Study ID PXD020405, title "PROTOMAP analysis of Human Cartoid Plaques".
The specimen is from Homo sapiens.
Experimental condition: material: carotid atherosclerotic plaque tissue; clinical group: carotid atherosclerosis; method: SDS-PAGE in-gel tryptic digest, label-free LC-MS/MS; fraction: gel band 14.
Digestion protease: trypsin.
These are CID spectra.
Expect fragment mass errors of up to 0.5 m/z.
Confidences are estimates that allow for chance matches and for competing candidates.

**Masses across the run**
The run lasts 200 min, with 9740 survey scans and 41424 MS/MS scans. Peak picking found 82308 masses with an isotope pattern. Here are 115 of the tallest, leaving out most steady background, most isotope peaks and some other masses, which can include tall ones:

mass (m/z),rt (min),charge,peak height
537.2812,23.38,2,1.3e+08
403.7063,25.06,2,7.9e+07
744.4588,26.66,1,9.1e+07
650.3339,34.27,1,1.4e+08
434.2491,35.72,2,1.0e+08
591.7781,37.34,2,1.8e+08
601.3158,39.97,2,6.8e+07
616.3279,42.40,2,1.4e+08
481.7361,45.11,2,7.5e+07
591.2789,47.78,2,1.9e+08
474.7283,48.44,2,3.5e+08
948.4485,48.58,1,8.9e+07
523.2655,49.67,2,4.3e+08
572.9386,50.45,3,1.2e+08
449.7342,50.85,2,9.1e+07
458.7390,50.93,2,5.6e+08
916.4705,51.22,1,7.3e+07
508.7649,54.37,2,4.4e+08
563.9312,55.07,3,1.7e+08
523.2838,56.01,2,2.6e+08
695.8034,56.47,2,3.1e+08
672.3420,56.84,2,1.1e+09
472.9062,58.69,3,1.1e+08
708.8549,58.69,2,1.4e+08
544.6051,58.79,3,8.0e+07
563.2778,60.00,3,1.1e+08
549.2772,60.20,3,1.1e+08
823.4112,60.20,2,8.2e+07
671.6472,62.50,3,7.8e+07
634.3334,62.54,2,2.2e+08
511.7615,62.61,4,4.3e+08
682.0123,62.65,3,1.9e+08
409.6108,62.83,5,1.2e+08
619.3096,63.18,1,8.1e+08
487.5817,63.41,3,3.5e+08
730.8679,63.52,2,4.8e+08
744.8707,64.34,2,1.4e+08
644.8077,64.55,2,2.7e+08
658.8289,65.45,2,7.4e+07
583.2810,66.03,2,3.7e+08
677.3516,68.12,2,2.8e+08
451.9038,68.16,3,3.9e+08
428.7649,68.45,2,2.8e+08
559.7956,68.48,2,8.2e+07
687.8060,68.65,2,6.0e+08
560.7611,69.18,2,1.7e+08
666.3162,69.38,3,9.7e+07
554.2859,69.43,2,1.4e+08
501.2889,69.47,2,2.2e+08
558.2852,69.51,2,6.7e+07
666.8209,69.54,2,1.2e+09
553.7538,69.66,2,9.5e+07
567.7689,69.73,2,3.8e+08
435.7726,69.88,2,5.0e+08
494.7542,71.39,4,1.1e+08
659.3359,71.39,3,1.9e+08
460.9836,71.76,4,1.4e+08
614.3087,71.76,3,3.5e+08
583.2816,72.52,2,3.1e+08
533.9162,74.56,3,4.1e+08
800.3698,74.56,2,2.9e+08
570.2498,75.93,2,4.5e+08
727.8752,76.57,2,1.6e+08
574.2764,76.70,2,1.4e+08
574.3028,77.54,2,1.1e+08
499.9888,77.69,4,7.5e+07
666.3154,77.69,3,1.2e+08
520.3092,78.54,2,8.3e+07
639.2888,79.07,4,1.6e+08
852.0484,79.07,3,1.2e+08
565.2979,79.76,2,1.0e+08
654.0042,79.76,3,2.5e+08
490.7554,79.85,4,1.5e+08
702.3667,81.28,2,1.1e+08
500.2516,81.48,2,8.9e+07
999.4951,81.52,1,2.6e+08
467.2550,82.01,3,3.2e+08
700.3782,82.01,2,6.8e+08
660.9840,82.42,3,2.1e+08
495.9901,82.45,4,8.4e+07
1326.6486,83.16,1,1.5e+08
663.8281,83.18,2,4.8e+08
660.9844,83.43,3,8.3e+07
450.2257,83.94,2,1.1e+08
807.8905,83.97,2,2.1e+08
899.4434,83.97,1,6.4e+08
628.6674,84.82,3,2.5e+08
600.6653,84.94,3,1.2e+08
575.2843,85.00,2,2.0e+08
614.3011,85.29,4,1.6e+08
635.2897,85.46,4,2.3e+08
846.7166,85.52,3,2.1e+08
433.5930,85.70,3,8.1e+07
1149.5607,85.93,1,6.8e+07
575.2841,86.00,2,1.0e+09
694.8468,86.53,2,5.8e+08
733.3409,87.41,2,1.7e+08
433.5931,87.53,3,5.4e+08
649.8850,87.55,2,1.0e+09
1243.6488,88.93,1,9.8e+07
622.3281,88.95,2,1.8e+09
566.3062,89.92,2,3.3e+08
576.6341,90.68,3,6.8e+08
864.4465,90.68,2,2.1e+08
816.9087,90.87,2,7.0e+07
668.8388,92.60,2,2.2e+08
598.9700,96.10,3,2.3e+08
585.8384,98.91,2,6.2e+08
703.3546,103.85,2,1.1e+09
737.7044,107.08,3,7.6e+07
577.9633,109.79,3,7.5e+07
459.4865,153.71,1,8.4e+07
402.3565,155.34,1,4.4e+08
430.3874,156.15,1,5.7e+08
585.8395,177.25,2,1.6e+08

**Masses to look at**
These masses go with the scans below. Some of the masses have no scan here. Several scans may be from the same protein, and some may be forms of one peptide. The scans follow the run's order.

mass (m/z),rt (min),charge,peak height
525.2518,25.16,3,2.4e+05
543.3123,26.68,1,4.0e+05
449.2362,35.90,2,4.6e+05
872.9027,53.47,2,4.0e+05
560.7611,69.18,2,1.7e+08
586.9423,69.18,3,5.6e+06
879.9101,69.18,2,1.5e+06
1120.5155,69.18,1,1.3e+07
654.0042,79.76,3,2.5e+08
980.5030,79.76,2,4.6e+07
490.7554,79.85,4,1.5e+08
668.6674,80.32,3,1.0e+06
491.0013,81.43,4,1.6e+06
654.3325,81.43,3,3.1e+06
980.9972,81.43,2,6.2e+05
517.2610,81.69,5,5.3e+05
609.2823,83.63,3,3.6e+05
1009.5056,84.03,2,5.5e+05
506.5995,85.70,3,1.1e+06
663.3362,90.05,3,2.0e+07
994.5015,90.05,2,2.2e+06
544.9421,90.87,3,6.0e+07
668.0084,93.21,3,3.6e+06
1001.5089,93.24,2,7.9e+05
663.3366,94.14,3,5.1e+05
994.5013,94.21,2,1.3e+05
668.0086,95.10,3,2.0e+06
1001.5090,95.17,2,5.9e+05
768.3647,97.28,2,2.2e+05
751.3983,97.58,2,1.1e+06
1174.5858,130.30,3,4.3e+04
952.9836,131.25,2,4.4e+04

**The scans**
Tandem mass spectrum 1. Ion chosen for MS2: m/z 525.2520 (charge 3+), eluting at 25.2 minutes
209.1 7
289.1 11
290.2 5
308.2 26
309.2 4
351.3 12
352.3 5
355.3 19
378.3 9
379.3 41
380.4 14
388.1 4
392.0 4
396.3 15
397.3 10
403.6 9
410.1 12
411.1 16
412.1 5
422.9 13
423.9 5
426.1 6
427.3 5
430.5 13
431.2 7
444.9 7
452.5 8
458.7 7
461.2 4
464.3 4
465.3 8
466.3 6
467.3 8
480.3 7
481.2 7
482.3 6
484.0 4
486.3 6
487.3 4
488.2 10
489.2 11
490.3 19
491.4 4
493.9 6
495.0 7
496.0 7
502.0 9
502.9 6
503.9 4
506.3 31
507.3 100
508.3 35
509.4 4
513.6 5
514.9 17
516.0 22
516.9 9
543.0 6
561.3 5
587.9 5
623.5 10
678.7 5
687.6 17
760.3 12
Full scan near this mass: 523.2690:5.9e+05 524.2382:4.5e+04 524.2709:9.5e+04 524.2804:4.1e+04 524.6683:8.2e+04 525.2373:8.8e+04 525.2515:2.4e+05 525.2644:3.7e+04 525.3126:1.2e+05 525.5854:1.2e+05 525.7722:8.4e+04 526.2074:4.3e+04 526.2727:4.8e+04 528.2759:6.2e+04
Peptide call: AEQAEADKK[Acetyl]AAEDR (uncertain, 50%); AEQAEADK[Acetyl]KAAEDR (uncertain, 40%)
Too few site-determining ions to place the modification firmly.
Protein: Tropomyosin alpha-1 chain (TPM1, P09493)
Ion assignments (first sequence):
507.3 → b9^2
490.3 → y4
687.6 → y12^2
430.5 → y7^2
623.5 → y11^2
488.2 → y8^2
502.0 → y13^3
587.9 → y10^2
561.3 → y5
491.4 → y4 13C

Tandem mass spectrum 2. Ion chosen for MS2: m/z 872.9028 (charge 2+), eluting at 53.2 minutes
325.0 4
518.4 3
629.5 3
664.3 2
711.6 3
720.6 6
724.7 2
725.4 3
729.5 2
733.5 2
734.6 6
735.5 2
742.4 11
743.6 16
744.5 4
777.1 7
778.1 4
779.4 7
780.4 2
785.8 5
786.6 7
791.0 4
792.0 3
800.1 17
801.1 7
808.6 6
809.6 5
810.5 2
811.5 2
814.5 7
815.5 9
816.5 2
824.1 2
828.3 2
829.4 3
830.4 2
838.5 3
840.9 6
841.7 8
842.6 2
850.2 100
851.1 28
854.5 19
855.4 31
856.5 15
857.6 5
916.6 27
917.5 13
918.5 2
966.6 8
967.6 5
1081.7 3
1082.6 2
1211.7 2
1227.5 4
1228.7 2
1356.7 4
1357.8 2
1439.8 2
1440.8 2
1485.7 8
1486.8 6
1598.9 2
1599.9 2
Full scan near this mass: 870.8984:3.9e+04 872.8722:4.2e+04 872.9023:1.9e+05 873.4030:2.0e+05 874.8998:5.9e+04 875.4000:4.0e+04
Peptide call: [Formyl]-YSQKEDRYEEEIK (favoured, 80%); YS[Formyl]QKEDRYEEEIK (outside chance, 5%)
Too few site-determining ions to place the modification firmly.
Protein: Tropomyosin alpha-1 chain (TPM1, P09493)
Ion assignments (first sequence):
800.1 → b12^2
743.6 → b11^2
1485.7 → b11
966.6 → y7
779.4 → b6
1486.8 → b11 13C
967.6 → y7 13C
1227.5 → b9
1356.7 → b10
629.5 → y5-H2O
1228.7 → b9 13C
1357.8 → b10 13C
1599.9 → b12 13C
780.4 → b6 13C
1598.9 → b12
664.3 → b5

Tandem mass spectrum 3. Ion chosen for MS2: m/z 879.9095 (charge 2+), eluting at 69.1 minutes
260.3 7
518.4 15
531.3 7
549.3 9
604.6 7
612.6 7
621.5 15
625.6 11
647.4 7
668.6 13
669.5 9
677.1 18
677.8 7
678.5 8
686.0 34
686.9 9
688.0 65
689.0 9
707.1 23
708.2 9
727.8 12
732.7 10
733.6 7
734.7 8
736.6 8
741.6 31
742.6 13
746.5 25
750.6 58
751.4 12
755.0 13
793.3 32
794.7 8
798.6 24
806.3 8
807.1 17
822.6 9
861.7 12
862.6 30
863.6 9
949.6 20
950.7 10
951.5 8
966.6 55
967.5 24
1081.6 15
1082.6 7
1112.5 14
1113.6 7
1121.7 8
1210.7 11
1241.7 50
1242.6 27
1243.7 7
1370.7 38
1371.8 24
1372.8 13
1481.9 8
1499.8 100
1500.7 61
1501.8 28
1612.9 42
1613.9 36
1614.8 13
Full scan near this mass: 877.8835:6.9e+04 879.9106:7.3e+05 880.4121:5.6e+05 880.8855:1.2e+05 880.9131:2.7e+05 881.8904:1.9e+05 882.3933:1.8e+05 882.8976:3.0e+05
Peptide call: YSQK[Acetyl]EDRYEEEIK (probable, 85%)
Protein: Tropomyosin alpha-1 chain (TPM1, P09493)
Ion assignments:
1499.8 → b11
1500.7 → b11 13C
750.6 → b11^2
966.6 → y7
1241.7 → b9
1612.9 → b12
1370.7 → b10
1613.9 → b12 13C
686.0 → b10^2
793.3 → b6
1242.6 → b9 13C
1371.8 → b10 13C
967.5 → y7 13C
798.6 → y12^2
949.6 → b7
807.1 → b12^2
621.5 → b9^2
1081.6 → y8
518.4 → y4
1112.5 → b8
755.0 → y11^2
1210.7 → y9
950.7 → b7 13C
549.3 → b4
678.5 → b5
1082.6 → y8 13C
1113.6 → b8 13C
531.3 → b4-H2O
260.3 → y2
647.4 → y5
612.6 → b9-H2O^2

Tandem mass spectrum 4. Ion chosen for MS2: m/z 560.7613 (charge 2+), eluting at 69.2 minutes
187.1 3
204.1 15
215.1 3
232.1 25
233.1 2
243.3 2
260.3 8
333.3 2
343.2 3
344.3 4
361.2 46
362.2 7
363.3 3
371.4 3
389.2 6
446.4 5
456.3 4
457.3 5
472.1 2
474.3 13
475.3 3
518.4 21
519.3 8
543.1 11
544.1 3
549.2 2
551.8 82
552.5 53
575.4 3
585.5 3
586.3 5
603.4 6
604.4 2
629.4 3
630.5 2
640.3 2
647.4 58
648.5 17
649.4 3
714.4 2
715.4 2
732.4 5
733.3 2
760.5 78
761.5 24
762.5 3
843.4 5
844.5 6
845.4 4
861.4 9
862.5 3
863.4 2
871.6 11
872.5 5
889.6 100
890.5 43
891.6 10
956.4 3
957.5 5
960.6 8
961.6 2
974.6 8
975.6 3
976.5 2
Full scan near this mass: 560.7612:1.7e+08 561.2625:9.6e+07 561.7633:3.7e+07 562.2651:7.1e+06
Peptide call: C[Carbamidomethyl]AELEEELK (secure, 99%)
Protein: Tropomyosin alpha-1 chain (TPM1, P09493)
Ion assignments:
889.6 → y7
551.8 → parent-H2O^2
760.5 → y6
647.4 → y5
361.2 → b3
890.5 → y7 13C
232.1 → b2
761.5 → y6 13C
518.4 → y4
648.5 → y5 13C
204.1 → a2
474.3 → b4
871.6 → y7-H2O
861.4 → b7
260.3 → y2
974.6 → b8
960.6 → y8
519.3 → y4 13C
362.2 → b3 13C
389.2 → y3
603.4 → b5
843.4 → b7-H2O
732.4 → b6
456.3 → b4-H2O
475.3 → b4 13C
343.2 → b3-H2O
629.4 → y5-H2O
975.6 → b8 13C
956.4 → b8-H2O
862.5 → b7 13C
733.3 → b6 13C
243.3 → y2-NH3
604.4 → b5 13C
333.3 → a3
961.6 → y8 13C
714.4 → b6-H2O
630.5 → y5-H2O 13C

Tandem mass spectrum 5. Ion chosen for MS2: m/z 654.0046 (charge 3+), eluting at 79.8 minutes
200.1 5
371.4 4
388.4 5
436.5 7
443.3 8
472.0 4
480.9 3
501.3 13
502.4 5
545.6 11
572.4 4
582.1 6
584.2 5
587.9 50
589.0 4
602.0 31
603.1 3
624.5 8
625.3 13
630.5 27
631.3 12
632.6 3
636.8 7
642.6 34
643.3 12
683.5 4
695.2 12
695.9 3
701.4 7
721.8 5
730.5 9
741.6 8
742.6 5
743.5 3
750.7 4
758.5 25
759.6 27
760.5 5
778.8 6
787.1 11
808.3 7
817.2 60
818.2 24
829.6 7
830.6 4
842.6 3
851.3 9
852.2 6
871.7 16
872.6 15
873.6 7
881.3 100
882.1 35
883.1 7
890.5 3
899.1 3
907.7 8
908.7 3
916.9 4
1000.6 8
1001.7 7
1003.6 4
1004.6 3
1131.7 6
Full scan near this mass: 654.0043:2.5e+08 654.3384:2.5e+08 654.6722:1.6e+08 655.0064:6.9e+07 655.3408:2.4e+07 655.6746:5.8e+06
Peptide call: AQKDEEKMEIQEIQLK (secure, 99%)
Protein: Tropomyosin alpha-1 chain (TPM1, P09493)
Ion assignments:
881.3 → y14^2
817.2 → y13^2
587.9 → y14^3
602.0 → b10^2
630.5 → y5 or y10^2
759.6 → y12^2
758.5 → y6
871.7 → y7
695.2 → y11^2
787.1 → b13^2
545.6 → b9^2
851.3 → b14^2
730.5 → b12^2
443.3 → b4
1000.6 → y8
907.7 → b15^2
829.6 → b7
701.4 → b6
1131.7 → y9
200.1 → b2
388.4 → y3
830.6 → b7 13C
572.4 → b5
480.9 → b8^2

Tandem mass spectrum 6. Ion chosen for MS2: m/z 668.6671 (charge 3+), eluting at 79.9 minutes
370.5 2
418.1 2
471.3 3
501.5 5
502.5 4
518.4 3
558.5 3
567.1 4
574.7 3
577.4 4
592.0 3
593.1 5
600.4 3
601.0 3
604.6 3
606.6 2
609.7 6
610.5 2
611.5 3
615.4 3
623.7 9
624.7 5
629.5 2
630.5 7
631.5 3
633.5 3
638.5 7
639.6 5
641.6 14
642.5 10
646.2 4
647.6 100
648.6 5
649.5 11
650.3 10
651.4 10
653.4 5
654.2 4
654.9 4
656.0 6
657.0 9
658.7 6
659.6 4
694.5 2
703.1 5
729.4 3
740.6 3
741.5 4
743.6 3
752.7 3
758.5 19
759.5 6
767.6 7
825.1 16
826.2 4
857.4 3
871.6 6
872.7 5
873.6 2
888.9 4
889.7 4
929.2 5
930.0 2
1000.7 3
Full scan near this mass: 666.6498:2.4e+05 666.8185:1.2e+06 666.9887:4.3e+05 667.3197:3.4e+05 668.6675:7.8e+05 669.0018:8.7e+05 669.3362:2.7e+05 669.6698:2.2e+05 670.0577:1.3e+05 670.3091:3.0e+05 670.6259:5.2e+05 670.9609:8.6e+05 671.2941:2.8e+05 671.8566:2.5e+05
Against scan 5, this peptide measures about 43.99 Da heavier. The peaks in common include that scan's y6, y7 and y8. Moved by the same mass, divided by the ion's charge: scan 5's b10^2 to 623.7.
Peptide call: [Formyl]-AQKDEEKM[Oxidation]EIQEIQLK (probable, 85%)
Protein: Tropomyosin alpha-1 chain (TPM1, P09493)
Ion assignments:
758.5 → y6
825.1 → y13^2
623.7 → b10^2
630.5 → y5
759.5 → y6 13C
871.6 → y7
501.5 → y4
471.3 → b4
857.4 → b7
1000.7 → y8
631.5 → y5 13C
729.4 → b6
600.4 → b5

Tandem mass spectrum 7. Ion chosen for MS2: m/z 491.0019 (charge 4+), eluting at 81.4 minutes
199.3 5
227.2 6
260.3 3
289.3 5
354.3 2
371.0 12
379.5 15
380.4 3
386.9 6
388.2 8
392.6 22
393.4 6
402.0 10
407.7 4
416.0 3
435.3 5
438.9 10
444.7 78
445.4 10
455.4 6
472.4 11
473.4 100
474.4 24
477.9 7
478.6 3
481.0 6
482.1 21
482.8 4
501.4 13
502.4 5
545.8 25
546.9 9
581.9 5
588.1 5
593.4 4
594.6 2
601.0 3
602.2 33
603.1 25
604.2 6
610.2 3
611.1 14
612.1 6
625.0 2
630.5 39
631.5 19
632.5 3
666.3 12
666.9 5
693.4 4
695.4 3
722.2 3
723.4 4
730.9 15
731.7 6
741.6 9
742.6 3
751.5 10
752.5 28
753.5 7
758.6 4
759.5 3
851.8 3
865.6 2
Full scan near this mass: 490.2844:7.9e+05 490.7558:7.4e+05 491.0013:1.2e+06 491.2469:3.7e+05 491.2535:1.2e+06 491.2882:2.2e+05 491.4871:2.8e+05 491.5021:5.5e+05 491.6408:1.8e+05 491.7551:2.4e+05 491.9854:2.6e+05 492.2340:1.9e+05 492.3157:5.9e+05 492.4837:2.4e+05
Compared with scan 5, the neutral mass is about 0.99 Da heavier. Recurring here: that scan's b9^2, b10^2, b12^2, y3 and y6.
Peptide call: AQ[Deamidated]KDEEKMEIQEIQLK (probable, 85%)
Protein: Tropomyosin alpha-1 chain (TPM1, P09493)
Ion assignments:
444.7 → b11^3
630.5 → y5 or y10^2
602.2 → b10^2
545.8 → b9^2
730.9 → b12^2
501.4 → y4
666.3 → b11^2
472.4 → b8-H2O^2
402.0 → b10^3
741.6 → y6-NH3
388.2 → y3
502.4 → y4 13C
758.6 → y6
260.3 → y2
742.6 → y6-NH3 13C

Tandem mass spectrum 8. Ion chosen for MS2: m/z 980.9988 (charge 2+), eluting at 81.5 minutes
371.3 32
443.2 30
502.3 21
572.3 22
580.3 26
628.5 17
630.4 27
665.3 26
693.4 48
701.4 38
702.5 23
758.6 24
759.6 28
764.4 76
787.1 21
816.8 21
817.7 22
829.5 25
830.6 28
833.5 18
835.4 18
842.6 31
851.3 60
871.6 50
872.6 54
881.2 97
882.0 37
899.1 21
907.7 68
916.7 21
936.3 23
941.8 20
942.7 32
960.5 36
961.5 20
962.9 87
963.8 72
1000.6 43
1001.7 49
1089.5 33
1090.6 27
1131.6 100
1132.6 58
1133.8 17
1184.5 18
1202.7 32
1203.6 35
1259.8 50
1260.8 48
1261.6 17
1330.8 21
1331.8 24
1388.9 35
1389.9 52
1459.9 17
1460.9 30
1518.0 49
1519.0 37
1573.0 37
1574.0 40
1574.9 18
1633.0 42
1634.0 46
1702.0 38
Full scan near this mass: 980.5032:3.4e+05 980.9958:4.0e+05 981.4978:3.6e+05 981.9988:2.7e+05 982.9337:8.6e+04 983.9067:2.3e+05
Peptide call: AQKDEEKMEIQEIQ[Deamidated]LK (outside chance, 35%); AQKDEEKMEIQ[Deamidated]EIQLK (outside chance, 35%); AQKDEEKMEIQEIQLK as its M+1 isotope (outside chance, 25%)
Protein: Tropomyosin alpha-1 chain (TPM1, P09493)
Ion assignments (first sequence):
872.6 → y7
1389.9 → y11
1001.7 → y8
1634.0 → y13
1574.0 → b13 13C
701.4 → b6
1702.0 → b14
1573.0 → b13
960.5 → b8
1089.5 → b9
1202.7 → b10
371.3 → y3-H2O
443.2 → b4
759.6 → y6
1090.6 → b9 13C
829.5 → b7
572.3 → b5
817.7 → y13^2
787.1 → b13^2
502.3 → y4
1330.8 → b11
961.5 → b8 13C
1184.5 → b10-H2O
1459.9 → b12

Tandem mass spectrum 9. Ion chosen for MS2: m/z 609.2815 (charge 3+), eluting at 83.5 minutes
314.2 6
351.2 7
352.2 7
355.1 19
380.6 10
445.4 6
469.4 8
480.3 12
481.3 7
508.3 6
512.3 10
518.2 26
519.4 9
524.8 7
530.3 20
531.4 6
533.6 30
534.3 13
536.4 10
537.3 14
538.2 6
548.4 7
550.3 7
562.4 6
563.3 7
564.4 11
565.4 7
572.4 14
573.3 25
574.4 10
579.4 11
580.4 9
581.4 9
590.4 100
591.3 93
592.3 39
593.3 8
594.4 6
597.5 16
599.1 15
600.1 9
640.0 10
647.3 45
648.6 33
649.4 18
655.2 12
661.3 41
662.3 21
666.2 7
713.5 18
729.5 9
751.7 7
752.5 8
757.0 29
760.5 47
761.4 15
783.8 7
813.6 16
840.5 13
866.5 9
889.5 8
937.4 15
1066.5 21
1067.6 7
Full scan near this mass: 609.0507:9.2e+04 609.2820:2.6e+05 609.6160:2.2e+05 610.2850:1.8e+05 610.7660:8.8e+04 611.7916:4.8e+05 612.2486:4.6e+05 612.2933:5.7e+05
Compared with scan 4, this peptide measures about 705.31 Da heavier. Shared peaks include that scan's y4, y5, y6 and y7. Moved by the same mass: that scan's b2 to 937.4 (b9 here), b3 to 1066.5 (b10 here).
Peptide call: AELSEGKC[Trioxidation]AELEEELK (probable, 85%)
Protein: Tropomyosin alpha-1 chain (TPM1, P09493)
Ion assignments:
590.4 → b11^2
760.5 → y6
647.3 → y5
648.6 → y11^2
533.6 → b10^2
757.0 → y13^2
518.2 → y4
1066.5 → b10
530.3 → b5
713.5 → y12^2
813.6 → y14^2
761.4 → y6 13C
937.4 → b9
840.5 → b15^2
640.0 → y11-H2O^2
512.3 → b5-H2O
581.4 → b11-H2O^2
866.5 → b8
889.5 → y7
469.4 → b9^2
1067.6 → b10 13C
524.8 → b10-H2O^2
783.8 → b14^2
314.2 → b3
445.4 → y7^2
531.4 → b5 13C

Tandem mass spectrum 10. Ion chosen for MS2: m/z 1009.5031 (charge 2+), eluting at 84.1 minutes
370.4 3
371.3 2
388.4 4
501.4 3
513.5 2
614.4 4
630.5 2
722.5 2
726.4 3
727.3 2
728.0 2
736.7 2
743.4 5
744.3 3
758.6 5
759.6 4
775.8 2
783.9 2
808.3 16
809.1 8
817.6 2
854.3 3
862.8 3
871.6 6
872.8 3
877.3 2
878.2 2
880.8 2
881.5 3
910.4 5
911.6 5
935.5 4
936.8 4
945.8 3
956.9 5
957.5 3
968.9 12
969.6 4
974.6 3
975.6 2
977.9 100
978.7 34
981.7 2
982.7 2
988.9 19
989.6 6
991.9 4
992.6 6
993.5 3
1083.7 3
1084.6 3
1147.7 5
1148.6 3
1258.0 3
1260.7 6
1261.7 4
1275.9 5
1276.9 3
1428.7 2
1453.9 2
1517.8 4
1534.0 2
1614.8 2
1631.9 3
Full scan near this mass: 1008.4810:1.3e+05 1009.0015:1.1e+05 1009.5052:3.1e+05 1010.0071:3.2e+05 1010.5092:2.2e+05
Relative to scan 6, this peptide measures about 14.01 Da heavier. The peaks in common include that scan's y5 and y6. Moved by the same mass: that scan's b5 to 614.4, b6 to 743.4.
Peptide call: AQK[Acetyl]DEEKM[Oxidation]EIQEIQLK (probable, 85%)
Protein: Tropomyosin alpha-1 chain (TPM1, P09493)
Ion assignments:
1260.7 → b10
758.6 → y6
743.4 → b6
1275.9 → y10
1261.7 → b10 13C
1517.8 → b12
614.4 → b5
388.4 → y3
744.3 → b6 13C
1631.9 → y13-NH3
1276.9 → y10 13C
726.4 → b6-NH3
630.5 → y5
1534.0 → y12

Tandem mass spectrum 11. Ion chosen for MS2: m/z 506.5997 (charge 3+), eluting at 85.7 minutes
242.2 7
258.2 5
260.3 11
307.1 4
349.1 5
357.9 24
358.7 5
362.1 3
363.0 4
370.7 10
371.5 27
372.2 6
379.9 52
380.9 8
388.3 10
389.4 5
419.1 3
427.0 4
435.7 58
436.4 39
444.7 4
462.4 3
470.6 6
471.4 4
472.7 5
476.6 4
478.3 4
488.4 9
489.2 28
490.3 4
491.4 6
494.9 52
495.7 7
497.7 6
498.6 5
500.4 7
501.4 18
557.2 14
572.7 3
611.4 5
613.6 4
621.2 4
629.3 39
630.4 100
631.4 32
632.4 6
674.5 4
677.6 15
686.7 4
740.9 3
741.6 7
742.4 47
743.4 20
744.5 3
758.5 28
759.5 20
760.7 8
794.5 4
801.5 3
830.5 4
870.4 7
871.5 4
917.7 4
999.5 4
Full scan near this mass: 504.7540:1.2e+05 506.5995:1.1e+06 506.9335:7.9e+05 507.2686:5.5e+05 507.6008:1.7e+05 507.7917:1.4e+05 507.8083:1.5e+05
Peptide call: EEKMELQEIQLK (uncertain, 50%); EEKMEIQEIQLK (uncertain, 50%)
I/L variants: identical fragment masses.
Protein: Tropomyosin alpha-1 chain (TPM1, P09493) (or a close relative)
Ion assignments (first sequence):
630.4 → y5
379.9 → y6^2
742.4 → b6-H2O
629.3 → b5-H2O
436.4 → y7^2
631.4 → y5 13C
758.5 → y6
743.4 → b6-H2O 13C
501.4 → y4
677.6 → b11-H2O^2
260.3 → y2
370.7 → y6-H2O^2
388.3 → y3

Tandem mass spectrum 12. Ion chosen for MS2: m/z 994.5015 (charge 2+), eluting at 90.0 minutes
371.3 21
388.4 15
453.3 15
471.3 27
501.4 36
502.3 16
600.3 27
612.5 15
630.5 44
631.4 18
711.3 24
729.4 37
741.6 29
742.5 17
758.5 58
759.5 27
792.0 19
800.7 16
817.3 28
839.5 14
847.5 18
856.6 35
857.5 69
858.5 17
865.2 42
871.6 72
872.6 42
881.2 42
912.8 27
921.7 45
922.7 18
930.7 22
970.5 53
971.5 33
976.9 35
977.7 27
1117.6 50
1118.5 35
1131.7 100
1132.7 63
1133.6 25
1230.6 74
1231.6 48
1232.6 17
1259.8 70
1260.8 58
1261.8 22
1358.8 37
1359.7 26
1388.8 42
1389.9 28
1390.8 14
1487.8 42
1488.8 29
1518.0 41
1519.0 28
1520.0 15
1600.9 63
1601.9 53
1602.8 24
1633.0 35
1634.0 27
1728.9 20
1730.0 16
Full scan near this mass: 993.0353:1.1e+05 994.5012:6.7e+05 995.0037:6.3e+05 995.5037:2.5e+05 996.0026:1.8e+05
Against scan 6, this peptide measures about 15.99 Da lighter. Recurring here: that scan's b4, b5, b6, b7, y4, y5, y6 and y7. Shifted by that mass, divided by the ion's charge: that scan's y13^2 to 817.3.
Peptide call: [Formyl]-AQKDEEKMEIQEIQLK (probable, 90%)
Protein: Tropomyosin alpha-1 chain (TPM1, P09493)
Ion assignments:
1131.7 → y9
1230.6 → b10
871.6 → y7
1259.8 → y10
857.5 → b7
1132.7 → y9 13C
1600.9 → b13
758.5 → y6
1260.8 → y10 13C
970.5 → b8-H2O
1601.9 → b13 13C
1117.6 → b9
1231.6 → b10 13C
921.7 → b15^2
630.5 → y5
865.2 → b14^2
881.2 → y14^2
1487.8 → b12
872.6 → y7 13C
1388.8 → y11
1518.0 → y12
729.4 → b6
1358.8 → b11
501.4 → y4
1118.5 → b9 13C
1633.0 → y13
971.5 → b8-H2O 13C
1488.8 → b12 13C
741.6 → y6-NH3
817.3 → y13^2
1519.0 → y12 13C
1389.9 → y11 13C
471.3 → b4
600.3 → b5
1634.0 → y13 13C
759.5 → y6 13C
1359.7 → b11 13C
711.3 → b6-H2O
371.3 → y3-NH3
1728.9 → b14
631.4 → y5 13C
858.5 → b7 13C
742.5 → y6-NH3 13C
1730.0 → b14 13C
502.3 → y4 13C
453.3 → b4-H2O
388.4 → y3
612.5 → y5-H2O
839.5 → b7-H2O

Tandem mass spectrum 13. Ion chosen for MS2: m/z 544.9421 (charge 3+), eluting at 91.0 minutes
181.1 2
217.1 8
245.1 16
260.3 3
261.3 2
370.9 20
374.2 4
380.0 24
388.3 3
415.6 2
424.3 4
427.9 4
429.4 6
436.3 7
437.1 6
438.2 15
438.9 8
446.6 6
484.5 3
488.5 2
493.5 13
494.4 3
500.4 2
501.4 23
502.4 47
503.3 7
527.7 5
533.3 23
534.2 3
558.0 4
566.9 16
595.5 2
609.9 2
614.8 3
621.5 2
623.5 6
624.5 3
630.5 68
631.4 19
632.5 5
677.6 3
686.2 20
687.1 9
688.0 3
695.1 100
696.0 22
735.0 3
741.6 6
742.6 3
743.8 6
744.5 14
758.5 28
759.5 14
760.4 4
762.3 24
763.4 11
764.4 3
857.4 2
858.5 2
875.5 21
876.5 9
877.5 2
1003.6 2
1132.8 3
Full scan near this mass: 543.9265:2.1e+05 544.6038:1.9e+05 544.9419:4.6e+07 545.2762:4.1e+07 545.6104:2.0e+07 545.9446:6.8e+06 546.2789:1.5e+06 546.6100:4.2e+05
Peptide call: DEEKMELQEIQLK (uncertain, 50%); DEEKMEIQEIQLK (uncertain, 50%)
I/L variants: identical fragment masses.
Protein: Tropomyosin alpha-1 chain (TPM1, P09493) (or a close relative)
Ion assignments (first sequence):
695.1 → y11^2
630.5 → y5
502.4 → b8^2 or b4
758.5 → y6
762.3 → b6
380.0 → y6^2
501.4 → y4
875.5 → b7
370.9 → y6-H2O^2
631.4 → y5 13C
245.1 → b2
438.2 → b7^2
493.5 → b8-H2O^2
763.4 → b6 13C
876.5 → b7 13C
217.1 → a2
436.3 → y7^2
743.8 → b12^2
623.5 → b10^2
374.2 → b3
388.3 → y3
260.3 → y2
1003.6 → b8
857.4 → b7-H2O

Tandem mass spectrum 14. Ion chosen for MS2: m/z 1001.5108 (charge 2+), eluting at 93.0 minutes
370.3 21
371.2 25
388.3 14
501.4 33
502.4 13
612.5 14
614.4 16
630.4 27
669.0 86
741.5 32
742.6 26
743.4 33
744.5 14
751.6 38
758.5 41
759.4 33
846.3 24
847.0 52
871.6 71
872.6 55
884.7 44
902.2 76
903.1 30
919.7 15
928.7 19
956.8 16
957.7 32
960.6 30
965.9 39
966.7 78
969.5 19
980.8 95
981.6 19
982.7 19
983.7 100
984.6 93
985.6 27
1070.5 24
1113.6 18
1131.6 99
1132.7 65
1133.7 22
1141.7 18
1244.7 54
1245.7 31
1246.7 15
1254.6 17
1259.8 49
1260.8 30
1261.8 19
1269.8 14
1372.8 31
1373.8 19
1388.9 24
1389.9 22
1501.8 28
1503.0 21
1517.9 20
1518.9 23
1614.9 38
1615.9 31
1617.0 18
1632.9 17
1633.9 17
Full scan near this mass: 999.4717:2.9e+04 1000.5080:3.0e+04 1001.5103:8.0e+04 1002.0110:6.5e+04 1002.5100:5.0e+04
Compared with scan 10, this peptide measures about 15.98 Da lighter. The peaks in common include scan 10's b5, b6, y3, y5 and y6. Shifted by that mass: scan 10's b10 to 1244.7, b12 to 1501.8, y10 to 1259.8, y12 to 1517.9.
Peptide call: AQK[Acetyl]DEEKMEIQEIQLK (probable, 90%)
Protein: Tropomyosin alpha-1 chain (TPM1, P09493)
Ion assignments:
1131.6 → b9 or y9
902.2 → y14^2
871.6 → y7
1244.7 → b10
1259.8 → y10
758.5 → y6
751.6 → b12^2
1614.9 → b13
743.4 → b6
501.4 → y4
1372.8 → b11
1245.7 → b10 13C
1615.9 → b13 13C
1260.8 → y10 13C
1501.8 → b12
630.4 → y5
1388.9 → y11
1518.9 → y12 13C
1389.9 → y11 13C
1503.0 → b12 13C
370.3 → b3
1517.9 → y12
1373.8 → b11 13C
982.7 → y8-H2O
928.7 → b15^2
1113.6 → b9-H2O
1633.9 → y13 13C
1632.9 → y13
614.4 → b5
388.3 → y3
612.5 → y5-H2O
744.5 → b6 13C
502.4 → y4 13C

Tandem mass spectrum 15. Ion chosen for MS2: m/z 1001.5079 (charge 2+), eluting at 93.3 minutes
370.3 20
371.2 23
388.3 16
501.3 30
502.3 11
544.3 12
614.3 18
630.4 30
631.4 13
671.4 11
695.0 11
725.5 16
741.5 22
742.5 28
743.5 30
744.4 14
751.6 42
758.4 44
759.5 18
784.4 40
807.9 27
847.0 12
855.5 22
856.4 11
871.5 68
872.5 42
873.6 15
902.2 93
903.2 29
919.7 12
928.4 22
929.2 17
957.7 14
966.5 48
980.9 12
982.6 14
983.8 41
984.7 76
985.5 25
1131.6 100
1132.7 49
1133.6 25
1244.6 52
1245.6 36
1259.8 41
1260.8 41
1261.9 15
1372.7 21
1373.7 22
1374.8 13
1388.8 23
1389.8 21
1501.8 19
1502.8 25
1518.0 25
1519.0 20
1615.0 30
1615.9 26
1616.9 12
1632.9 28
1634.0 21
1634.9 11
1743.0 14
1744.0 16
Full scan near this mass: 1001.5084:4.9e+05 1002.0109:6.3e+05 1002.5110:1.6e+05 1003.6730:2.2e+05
The same precursor as scan 14 and at about the same time. Recurring here: that scan's y4, y5, y6, y10, y11, y12, y13 and y14^2.
Peptide call: AQK[Acetyl]DEEKMEIQEIQLK (probable, 90%)
Protein: Tropomyosin alpha-1 chain (TPM1, P09493)
Ion assignments:
1131.6 → y9 or b9
902.2 → y14^2
871.5 → b7 or y7
1244.6 → b10
758.4 → y6
751.6 → b12^2
1259.8 → y10
1260.8 → y10 13C
1245.6 → b10 13C
501.3 → y4
743.5 → b6
1615.0 → b13 or y13-H2O
630.4 → y5
1632.9 → y13
1518.0 → y12
1388.8 → y11
741.5 → y6-NH3
1634.0 → y13 13C
1389.8 → y11 13C
1372.7 → b11
370.3 → b3 or y3-H2O
1519.0 → y12 13C
1501.8 → b12
614.3 → b5
759.5 → y6 13C
388.3 → y3
1744.0 → b14 13C
725.5 → b6-H2O
1743.0 → b14
744.4 → b6 13C
631.4 → y5 13C
695.0 → y11^2
502.3 → y4 13C

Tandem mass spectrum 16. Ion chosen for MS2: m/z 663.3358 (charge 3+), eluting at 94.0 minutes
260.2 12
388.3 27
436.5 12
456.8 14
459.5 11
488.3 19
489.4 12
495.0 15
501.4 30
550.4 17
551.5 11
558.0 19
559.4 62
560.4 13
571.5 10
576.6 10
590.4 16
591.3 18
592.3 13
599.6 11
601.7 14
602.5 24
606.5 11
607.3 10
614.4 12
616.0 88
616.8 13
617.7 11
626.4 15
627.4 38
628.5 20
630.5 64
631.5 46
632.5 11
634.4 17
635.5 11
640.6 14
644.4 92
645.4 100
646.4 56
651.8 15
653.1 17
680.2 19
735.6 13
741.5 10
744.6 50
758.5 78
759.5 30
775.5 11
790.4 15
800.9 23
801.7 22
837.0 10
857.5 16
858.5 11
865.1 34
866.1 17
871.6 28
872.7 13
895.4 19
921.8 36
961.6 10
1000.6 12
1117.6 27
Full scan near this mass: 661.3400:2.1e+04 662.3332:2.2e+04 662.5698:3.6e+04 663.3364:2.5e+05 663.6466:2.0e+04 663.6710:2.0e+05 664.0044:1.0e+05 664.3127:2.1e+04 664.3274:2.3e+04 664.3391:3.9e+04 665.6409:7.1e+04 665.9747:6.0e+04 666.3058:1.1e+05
The same neutral mass as scan 12, at another charge, but 4 min later. Shared peaks include that scan's b9, b14^2, b15^2, y3, y4, y5, y6 and y7.
Peptide call: [Formyl]-AQKDEEKMEIQEIQLK (uncertain, 60%); AQKDEEK[Formyl]MEIQEIQLK (outside chance, 25%); AQK[Formyl]DEEKMEIQEIQLK (outside chance, 5%)
Too few site-determining ions to place the modification firmly.
Protein: Tropomyosin alpha-1 chain (TPM1, P09493)
Ion assignments (first sequence):
616.0 → b10^2
758.5 → y6
630.5 → y5
559.4 → b9^2
744.6 → b12^2
921.8 → b15^2
865.1 → b14^2
501.4 → y4
871.6 → y7
388.3 → y3
1117.6 → b9
800.9 → b13^2
680.2 → b11^2
550.4 → b9-H2O^2
857.5 → b7
495.0 → b8^2
872.7 → y7 13C
1000.6 → y8
436.5 → y7^2
260.2 → y2
858.5 → b7 13C
741.5 → y6-NH3

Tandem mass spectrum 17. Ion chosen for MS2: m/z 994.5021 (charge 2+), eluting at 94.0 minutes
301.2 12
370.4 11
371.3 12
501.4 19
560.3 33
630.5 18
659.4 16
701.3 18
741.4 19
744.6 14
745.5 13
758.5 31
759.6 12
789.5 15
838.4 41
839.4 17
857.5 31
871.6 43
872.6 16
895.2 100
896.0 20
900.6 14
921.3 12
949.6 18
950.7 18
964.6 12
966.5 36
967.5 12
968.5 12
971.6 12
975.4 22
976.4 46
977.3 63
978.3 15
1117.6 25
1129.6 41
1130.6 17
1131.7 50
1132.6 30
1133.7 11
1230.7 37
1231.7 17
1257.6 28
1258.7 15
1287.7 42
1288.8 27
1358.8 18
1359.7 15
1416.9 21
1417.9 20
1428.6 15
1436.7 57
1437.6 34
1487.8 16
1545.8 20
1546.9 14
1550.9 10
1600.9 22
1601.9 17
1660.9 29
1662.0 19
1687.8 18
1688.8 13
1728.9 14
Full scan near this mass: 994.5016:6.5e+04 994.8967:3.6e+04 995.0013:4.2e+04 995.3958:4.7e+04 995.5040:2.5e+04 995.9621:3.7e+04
Same precursor as scan 12, but 4 min later. A modification may sit on another residue here, which would move the fragments between the two sites. Shared peaks include scan 12's b12, b13, b14, y4, y5, y6, y7 and y9.
Peptide call: AQKDEEK[Formyl]MEIQEIQLK (probable, 90%)
Protein: Tropomyosin alpha-1 chain (TPM1, P09493)
Ion assignments:
895.2 → y14^2
1131.7 → y9
871.6 → y7
1287.7 → y10
1230.7 → b10
758.5 → y6
857.5 → b7
1132.6 → y9 13C
1660.9 → y13
1288.8 → y10 13C
1117.6 → b9
1600.9 → b13
1416.9 → y11
1545.8 → y12
1417.9 → y11 13C
501.4 → y4
741.4 → y6-NH3
1662.0 → y13 13C
701.3 → b6
1358.8 → b11
630.5 → y5
1231.7 → b10 13C
1601.9 → b13 13C
1487.8 → b12
872.6 → y7 13C
1359.7 → b11 13C
744.6 → b12^2
1728.9 → b14
1546.9 → y12 13C
759.6 → y6 13C
371.3 → y3-NH3
971.6 → b8-NH3
370.4 → y3-H2O

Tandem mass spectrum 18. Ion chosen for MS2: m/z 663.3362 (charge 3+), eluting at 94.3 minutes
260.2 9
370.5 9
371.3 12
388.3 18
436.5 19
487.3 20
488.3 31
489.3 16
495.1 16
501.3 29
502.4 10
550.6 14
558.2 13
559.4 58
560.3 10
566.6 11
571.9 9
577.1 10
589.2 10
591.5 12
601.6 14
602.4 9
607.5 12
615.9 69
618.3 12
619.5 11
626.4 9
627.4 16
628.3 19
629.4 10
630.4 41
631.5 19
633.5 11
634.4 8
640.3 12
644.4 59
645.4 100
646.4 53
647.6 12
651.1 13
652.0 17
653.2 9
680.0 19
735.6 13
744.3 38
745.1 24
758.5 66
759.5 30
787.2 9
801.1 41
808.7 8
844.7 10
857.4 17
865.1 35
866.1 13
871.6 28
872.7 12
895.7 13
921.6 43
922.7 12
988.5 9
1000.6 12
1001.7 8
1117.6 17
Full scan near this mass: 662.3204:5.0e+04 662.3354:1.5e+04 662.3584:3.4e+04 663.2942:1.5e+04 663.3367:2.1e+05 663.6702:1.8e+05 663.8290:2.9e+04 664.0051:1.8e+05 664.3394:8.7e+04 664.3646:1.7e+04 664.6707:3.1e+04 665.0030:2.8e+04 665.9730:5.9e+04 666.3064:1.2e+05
Same neutral mass as scan 12, in a different charge state, but 4 min later. Recurring here: that scan's b9, b14^2, b15^2, y3, y4, y5, y6 and y7.
Peptide call: [Formyl]-AQKDEEKMEIQEIQLK (favoured, 65%); AQKDEEK[Formyl]MEIQEIQLK (outside chance, 25%)
Too few site-determining ions to place the modification firmly.
Protein: Tropomyosin alpha-1 chain (TPM1, P09493)
Ion assignments (first sequence):
615.9 → b10^2
758.5 → y6
559.4 → b9^2
921.6 → b15^2
801.1 → b13^2
630.4 → y5
744.3 → b12^2
865.1 → b14^2
501.3 → y4
871.6 → y7
631.5 → y5 13C
680.0 → b11^2
436.5 → y7^2
388.3 → y3
857.4 → b7
1117.6 → b9
495.1 → b8^2
872.7 → y7 13C
1000.6 → y8
371.3 → y3-NH3
566.6 → y9^2
502.4 → y4 13C
988.5 → b8
260.2 → y2
1001.7 → y8 13C

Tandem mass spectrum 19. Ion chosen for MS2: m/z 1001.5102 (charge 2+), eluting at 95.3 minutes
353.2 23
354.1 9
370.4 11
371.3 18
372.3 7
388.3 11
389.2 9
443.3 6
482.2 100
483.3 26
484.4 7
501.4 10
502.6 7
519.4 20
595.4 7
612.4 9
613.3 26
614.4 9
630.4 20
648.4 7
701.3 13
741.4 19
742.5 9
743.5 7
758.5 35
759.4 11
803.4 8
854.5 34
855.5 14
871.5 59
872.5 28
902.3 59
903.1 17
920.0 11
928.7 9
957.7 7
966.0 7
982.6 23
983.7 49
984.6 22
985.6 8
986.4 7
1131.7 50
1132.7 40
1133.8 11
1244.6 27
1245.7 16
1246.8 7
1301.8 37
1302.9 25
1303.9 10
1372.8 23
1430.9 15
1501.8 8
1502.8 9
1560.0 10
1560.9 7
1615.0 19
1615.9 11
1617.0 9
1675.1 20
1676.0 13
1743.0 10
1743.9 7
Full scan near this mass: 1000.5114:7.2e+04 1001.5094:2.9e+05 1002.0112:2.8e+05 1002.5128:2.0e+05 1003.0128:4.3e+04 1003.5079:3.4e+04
The same precursor as scan 14, but 2 min later. A modification may sit on another residue here, which would move the fragments between the two sites. Shared peaks include scan 14's b12, b13, b15^2, y3, y4, y5, y6 and y14^2.
Peptide call: AQKDEEK[Acetyl]MEIQEIQLK (probable, 90%)
Protein: Tropomyosin alpha-1 chain (TPM1, P09493)
Ion assignments:
902.3 → y14^2
871.5 → b7 or y7
1131.7 → y9
983.7 → y8-NH3
1132.7 → y9 13C
1301.8 → y10
758.5 → y6
854.5 → b7-NH3
1244.6 → b10
1302.9 → y10 13C
982.6 → y8-H2O
1372.8 → b11
630.4 → y5
1675.1 → y13
741.4 → y6-NH3
1615.0 → b13
371.3 → y3-NH3
1245.7 → b10 13C
1430.9 → y11
855.5 → b7-NH3 13C
1676.0 → y13 13C
701.3 → b6
1615.9 → b13 13C
370.4 → y3-H2O
388.3 → y3
759.4 → y6 13C
501.4 → y4
1560.0 → y12
1743.0 → b14
928.7 → b15^2
612.4 → y5-H2O
1502.8 → b12 13C
742.5 → y6-NH3 13C
1501.8 → b12
966.0 → y15^2
1743.9 → b14 13C
1560.9 → y12 13C
372.3 → y3-NH3 13C
443.3 → b4

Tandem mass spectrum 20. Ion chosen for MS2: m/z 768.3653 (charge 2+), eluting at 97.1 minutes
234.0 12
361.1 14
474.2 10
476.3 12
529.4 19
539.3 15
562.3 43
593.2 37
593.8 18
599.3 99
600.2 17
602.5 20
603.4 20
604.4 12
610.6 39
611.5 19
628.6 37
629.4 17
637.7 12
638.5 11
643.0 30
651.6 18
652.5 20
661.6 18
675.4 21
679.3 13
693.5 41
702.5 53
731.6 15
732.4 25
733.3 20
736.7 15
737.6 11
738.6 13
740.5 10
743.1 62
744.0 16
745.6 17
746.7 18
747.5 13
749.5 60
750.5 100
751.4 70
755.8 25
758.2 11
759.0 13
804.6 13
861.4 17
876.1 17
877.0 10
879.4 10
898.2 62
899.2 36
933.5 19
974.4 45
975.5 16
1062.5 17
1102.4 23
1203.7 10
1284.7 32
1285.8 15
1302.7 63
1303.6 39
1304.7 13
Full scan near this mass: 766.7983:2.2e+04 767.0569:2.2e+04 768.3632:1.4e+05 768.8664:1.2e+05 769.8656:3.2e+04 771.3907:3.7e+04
Compared with scan 4, the neutral mass is about 415.21 Da heavier. Recurring here: scan 4's b3, b4, b6, b7 and b8. Shifted by that mass: that scan's y2 to 675.4 (y6 here), y3 to 804.6 (y7 here), y4 to 933.5 (y8 here), y5 to 1062.5 (y9 here), y7 to 1304.7 (y11 here).
Peptide call: C[Carbamidomethyl]AELEEELKTVTN (secure, 99%)
Protein: Tropomyosin alpha-1 chain (TPM1, P09493)
Ion assignments:
1302.7 → b11
702.5 → b12^2
974.4 → b8
562.3 → y5
1303.6 → b11 13C
1284.7 → b11-H2O
732.4 → b6
1102.4 → b9
675.4 → y6
602.5 → b10^2
933.5 → y8
861.4 → b7
1062.5 → y9
975.5 → b8 13C
1285.8 → b11-H2O 13C
361.1 → b3
1304.7 → y11
804.6 → y7
234.0 → y2
474.2 → b4

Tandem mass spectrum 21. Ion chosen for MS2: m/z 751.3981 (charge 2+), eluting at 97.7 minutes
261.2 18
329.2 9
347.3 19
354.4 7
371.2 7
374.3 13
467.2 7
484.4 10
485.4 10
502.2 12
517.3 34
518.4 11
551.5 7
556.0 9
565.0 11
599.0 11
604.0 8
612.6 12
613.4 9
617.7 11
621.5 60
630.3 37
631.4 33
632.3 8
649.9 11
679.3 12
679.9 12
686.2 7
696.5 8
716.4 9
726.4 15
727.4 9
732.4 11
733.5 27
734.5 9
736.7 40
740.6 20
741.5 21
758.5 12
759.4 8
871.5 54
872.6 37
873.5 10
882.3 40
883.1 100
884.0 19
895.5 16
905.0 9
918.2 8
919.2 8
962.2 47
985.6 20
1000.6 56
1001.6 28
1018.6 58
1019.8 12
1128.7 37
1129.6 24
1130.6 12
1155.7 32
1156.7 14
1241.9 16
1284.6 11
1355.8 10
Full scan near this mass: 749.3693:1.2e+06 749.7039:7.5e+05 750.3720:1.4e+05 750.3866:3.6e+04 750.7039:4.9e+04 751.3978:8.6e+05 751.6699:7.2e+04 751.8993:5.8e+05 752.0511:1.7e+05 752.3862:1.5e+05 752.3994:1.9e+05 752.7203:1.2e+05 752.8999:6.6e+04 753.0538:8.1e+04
Peptide call: MELQEIQLK[Acetyl]EAK (uncertain, 45%); MEIQEIQLK[Acetyl]EAK (uncertain, 45%)
I/L variants: identical fragment masses.
Protein: Tropomyosin alpha-1 chain (TPM1, P09493) (or a close relative)
Ion assignments (first sequence):
621.5 → y10^2
1000.6 → y8
871.5 → y7
630.3 → y5
1128.7 → y9
517.3 → y4
1155.7 → b9
1001.6 → y8 13C
1129.6 → y9 13C
741.5 → y6-NH3
985.6 → b8
347.3 → y3
261.2 → b2
1241.9 → y10
726.4 → b6-H2O
1156.7 → b9 13C
374.3 → b3
502.2 → b4
758.5 → y6
1284.6 → b10
518.4 → y4 13C
565.0 → y9^2
485.4 → b4-NH3
1355.8 → b11
484.4 → b4-H2O
716.4 → a6
329.2 → y3-H2O
686.2 → y11^2

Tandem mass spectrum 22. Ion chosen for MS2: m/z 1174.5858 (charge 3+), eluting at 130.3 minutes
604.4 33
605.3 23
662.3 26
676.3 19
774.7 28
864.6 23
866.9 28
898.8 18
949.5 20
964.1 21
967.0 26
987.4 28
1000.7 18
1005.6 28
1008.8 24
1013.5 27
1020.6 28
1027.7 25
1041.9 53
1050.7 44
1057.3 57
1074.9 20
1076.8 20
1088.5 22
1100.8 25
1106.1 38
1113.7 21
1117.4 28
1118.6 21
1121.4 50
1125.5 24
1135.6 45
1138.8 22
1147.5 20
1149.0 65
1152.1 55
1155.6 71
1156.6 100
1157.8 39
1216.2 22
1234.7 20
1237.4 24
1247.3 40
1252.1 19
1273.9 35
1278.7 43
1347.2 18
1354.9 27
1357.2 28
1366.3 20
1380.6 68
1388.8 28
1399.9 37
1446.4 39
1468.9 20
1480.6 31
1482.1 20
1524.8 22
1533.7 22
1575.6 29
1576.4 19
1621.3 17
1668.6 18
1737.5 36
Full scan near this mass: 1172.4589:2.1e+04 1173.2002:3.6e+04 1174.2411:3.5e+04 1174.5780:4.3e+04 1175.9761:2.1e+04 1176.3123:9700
Peptide call: N[Deamidated]GSVVPHHFMMSLYRSLAGRAPAGAAAVSASGHGR as its M+1 isotope (uncertain, 40%); ESTLIQKNIFDLSNHLSQVAQNTQISSGM[Oxidation]SSK (outside chance, 10%)
Protein: Growth/differentiation factor 7 (GDF7, Q7Z4P5), if the peptide is right
Ion assignments (first sequence):
1041.9 → y22^2
1121.4 → b20^2
1347.2 → y27^2

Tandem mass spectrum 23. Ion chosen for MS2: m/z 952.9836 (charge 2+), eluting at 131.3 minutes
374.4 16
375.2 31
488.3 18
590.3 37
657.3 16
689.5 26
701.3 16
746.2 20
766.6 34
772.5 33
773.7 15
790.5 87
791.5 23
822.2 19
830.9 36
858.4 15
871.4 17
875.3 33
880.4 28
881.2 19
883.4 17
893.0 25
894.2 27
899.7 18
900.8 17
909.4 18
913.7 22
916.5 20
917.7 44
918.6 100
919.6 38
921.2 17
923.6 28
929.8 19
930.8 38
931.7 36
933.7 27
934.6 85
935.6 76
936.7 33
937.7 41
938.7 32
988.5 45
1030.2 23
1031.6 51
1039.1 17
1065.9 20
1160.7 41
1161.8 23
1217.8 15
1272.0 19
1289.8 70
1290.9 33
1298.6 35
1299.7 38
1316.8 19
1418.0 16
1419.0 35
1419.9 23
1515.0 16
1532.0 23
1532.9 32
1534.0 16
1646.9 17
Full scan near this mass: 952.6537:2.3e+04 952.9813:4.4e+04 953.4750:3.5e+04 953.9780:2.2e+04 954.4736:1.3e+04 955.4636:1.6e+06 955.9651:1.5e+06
Peptide call: C[Carbamidomethyl]AE[Methyl]LEEELKTVTNNLK (uncertain, 60%); C[Carbamidomethyl]AELE[Methyl]EELKTVTNNLK (outside chance, 10%); C[Carbamidomethyl]AELEE[Methyl]ELKTVTNNLK (outside chance, 10%)
Too few site-determining ions to place the modification firmly.
Protein: Tropomyosin alpha-1 chain (TPM1, P09493), if the peptide is right
Ion assignments (first sequence):
988.5 → b8
917.7 → y8
875.3 → b7
375.2 → b3
1532.0 → b13
746.2 → b6
1316.8 → b11
488.3 → y4 or b4
899.7 → y8-H2O
374.4 → y3
1217.8 → b10

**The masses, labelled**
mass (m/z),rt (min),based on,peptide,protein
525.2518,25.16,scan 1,AEQAEADKK[Acetyl]AAEDR (site uncertain),TPM1
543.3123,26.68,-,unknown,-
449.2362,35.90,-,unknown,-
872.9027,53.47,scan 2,[Formyl]-YSQKEDRYEEEIK (site uncertain),TPM1
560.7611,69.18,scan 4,C[Carbamidomethyl]AELEEELK,TPM1
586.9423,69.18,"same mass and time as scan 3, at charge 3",YSQK[Acetyl]EDRYEEEIK,TPM1
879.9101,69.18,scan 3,YSQK[Acetyl]EDRYEEEIK,TPM1
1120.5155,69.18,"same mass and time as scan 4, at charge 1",C[Carbamidomethyl]AELEEELK,TPM1
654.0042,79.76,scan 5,AQKDEEKMEIQEIQLK,TPM1
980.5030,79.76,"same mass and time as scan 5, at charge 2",AQKDEEKMEIQEIQLK,TPM1
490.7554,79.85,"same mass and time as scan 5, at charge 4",AQKDEEKMEIQEIQLK,TPM1
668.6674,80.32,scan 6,[Formyl]-AQKDEEKM[Oxidation]EIQEIQLK,TPM1
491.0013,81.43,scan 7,AQ[Deamidated]KDEEKMEIQEIQLK,TPM1
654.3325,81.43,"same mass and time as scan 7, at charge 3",AQ[Deamidated]KDEEKMEIQEIQLK,TPM1
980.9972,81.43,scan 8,AQKDEEKMEIQEIQ[Deamidated]LK (modification uncertain),TPM1
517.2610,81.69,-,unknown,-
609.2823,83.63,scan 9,AELSEGKC[Trioxidation]AELEEELK,TPM1
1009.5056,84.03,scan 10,AQK[Acetyl]DEEKM[Oxidation]EIQEIQLK,TPM1
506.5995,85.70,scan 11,EEKMELQEIQLK (I or L uncertain),TPM1 (or a close relative)
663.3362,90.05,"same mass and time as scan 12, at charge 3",[Formyl]-AQKDEEKMEIQEIQLK,TPM1
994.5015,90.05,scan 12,[Formyl]-AQKDEEKMEIQEIQLK,TPM1
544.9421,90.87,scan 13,DEEKMELQEIQLK (I or L uncertain),TPM1 (or a close relative)
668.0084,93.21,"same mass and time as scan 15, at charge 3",AQK[Acetyl]DEEKMEIQEIQLK,TPM1
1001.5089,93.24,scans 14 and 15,AQK[Acetyl]DEEKMEIQEIQLK,TPM1
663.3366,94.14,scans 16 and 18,[Formyl]-AQKDEEKMEIQEIQLK (site uncertain),TPM1
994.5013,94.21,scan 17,AQKDEEK[Formyl]MEIQEIQLK,TPM1
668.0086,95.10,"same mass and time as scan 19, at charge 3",AQKDEEK[Acetyl]MEIQEIQLK,TPM1
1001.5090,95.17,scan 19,AQKDEEK[Acetyl]MEIQEIQLK,TPM1
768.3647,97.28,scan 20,C[Carbamidomethyl]AELEEELKTVTN,TPM1
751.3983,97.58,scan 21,MELQEIQLK[Acetyl]EAK (I or L uncertain),TPM1 (or a close relative)
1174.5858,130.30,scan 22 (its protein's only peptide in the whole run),N[Deamidated]GSVVPHHFMMSLYRSLAGRAPAGAAAVSASGHGR as its M+1 isotope (only a guess),"GDF7, if the peptide is right (rests on one peptide)"
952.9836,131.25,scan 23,C[Carbamidomethyl]AE[Methyl]LEEELKTVTNNLK (uncertain),"TPM1, if the peptide is right"

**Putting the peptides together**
- Scans 1, 2, 3, 4, 5, 6, 7, 8, 9, 10, 11, 12, 13, 14, 15, 16, 17, 18, 19, 20 and 21: 9 peptides of Tropomyosin alpha-1 chain (TPM1, P09493). These scans cover residues 22-35, 134-152, 183-202 and 214-226 of its 284 residues. 3 of the peptides could also come from a close relative. Scan 23 may belong here too.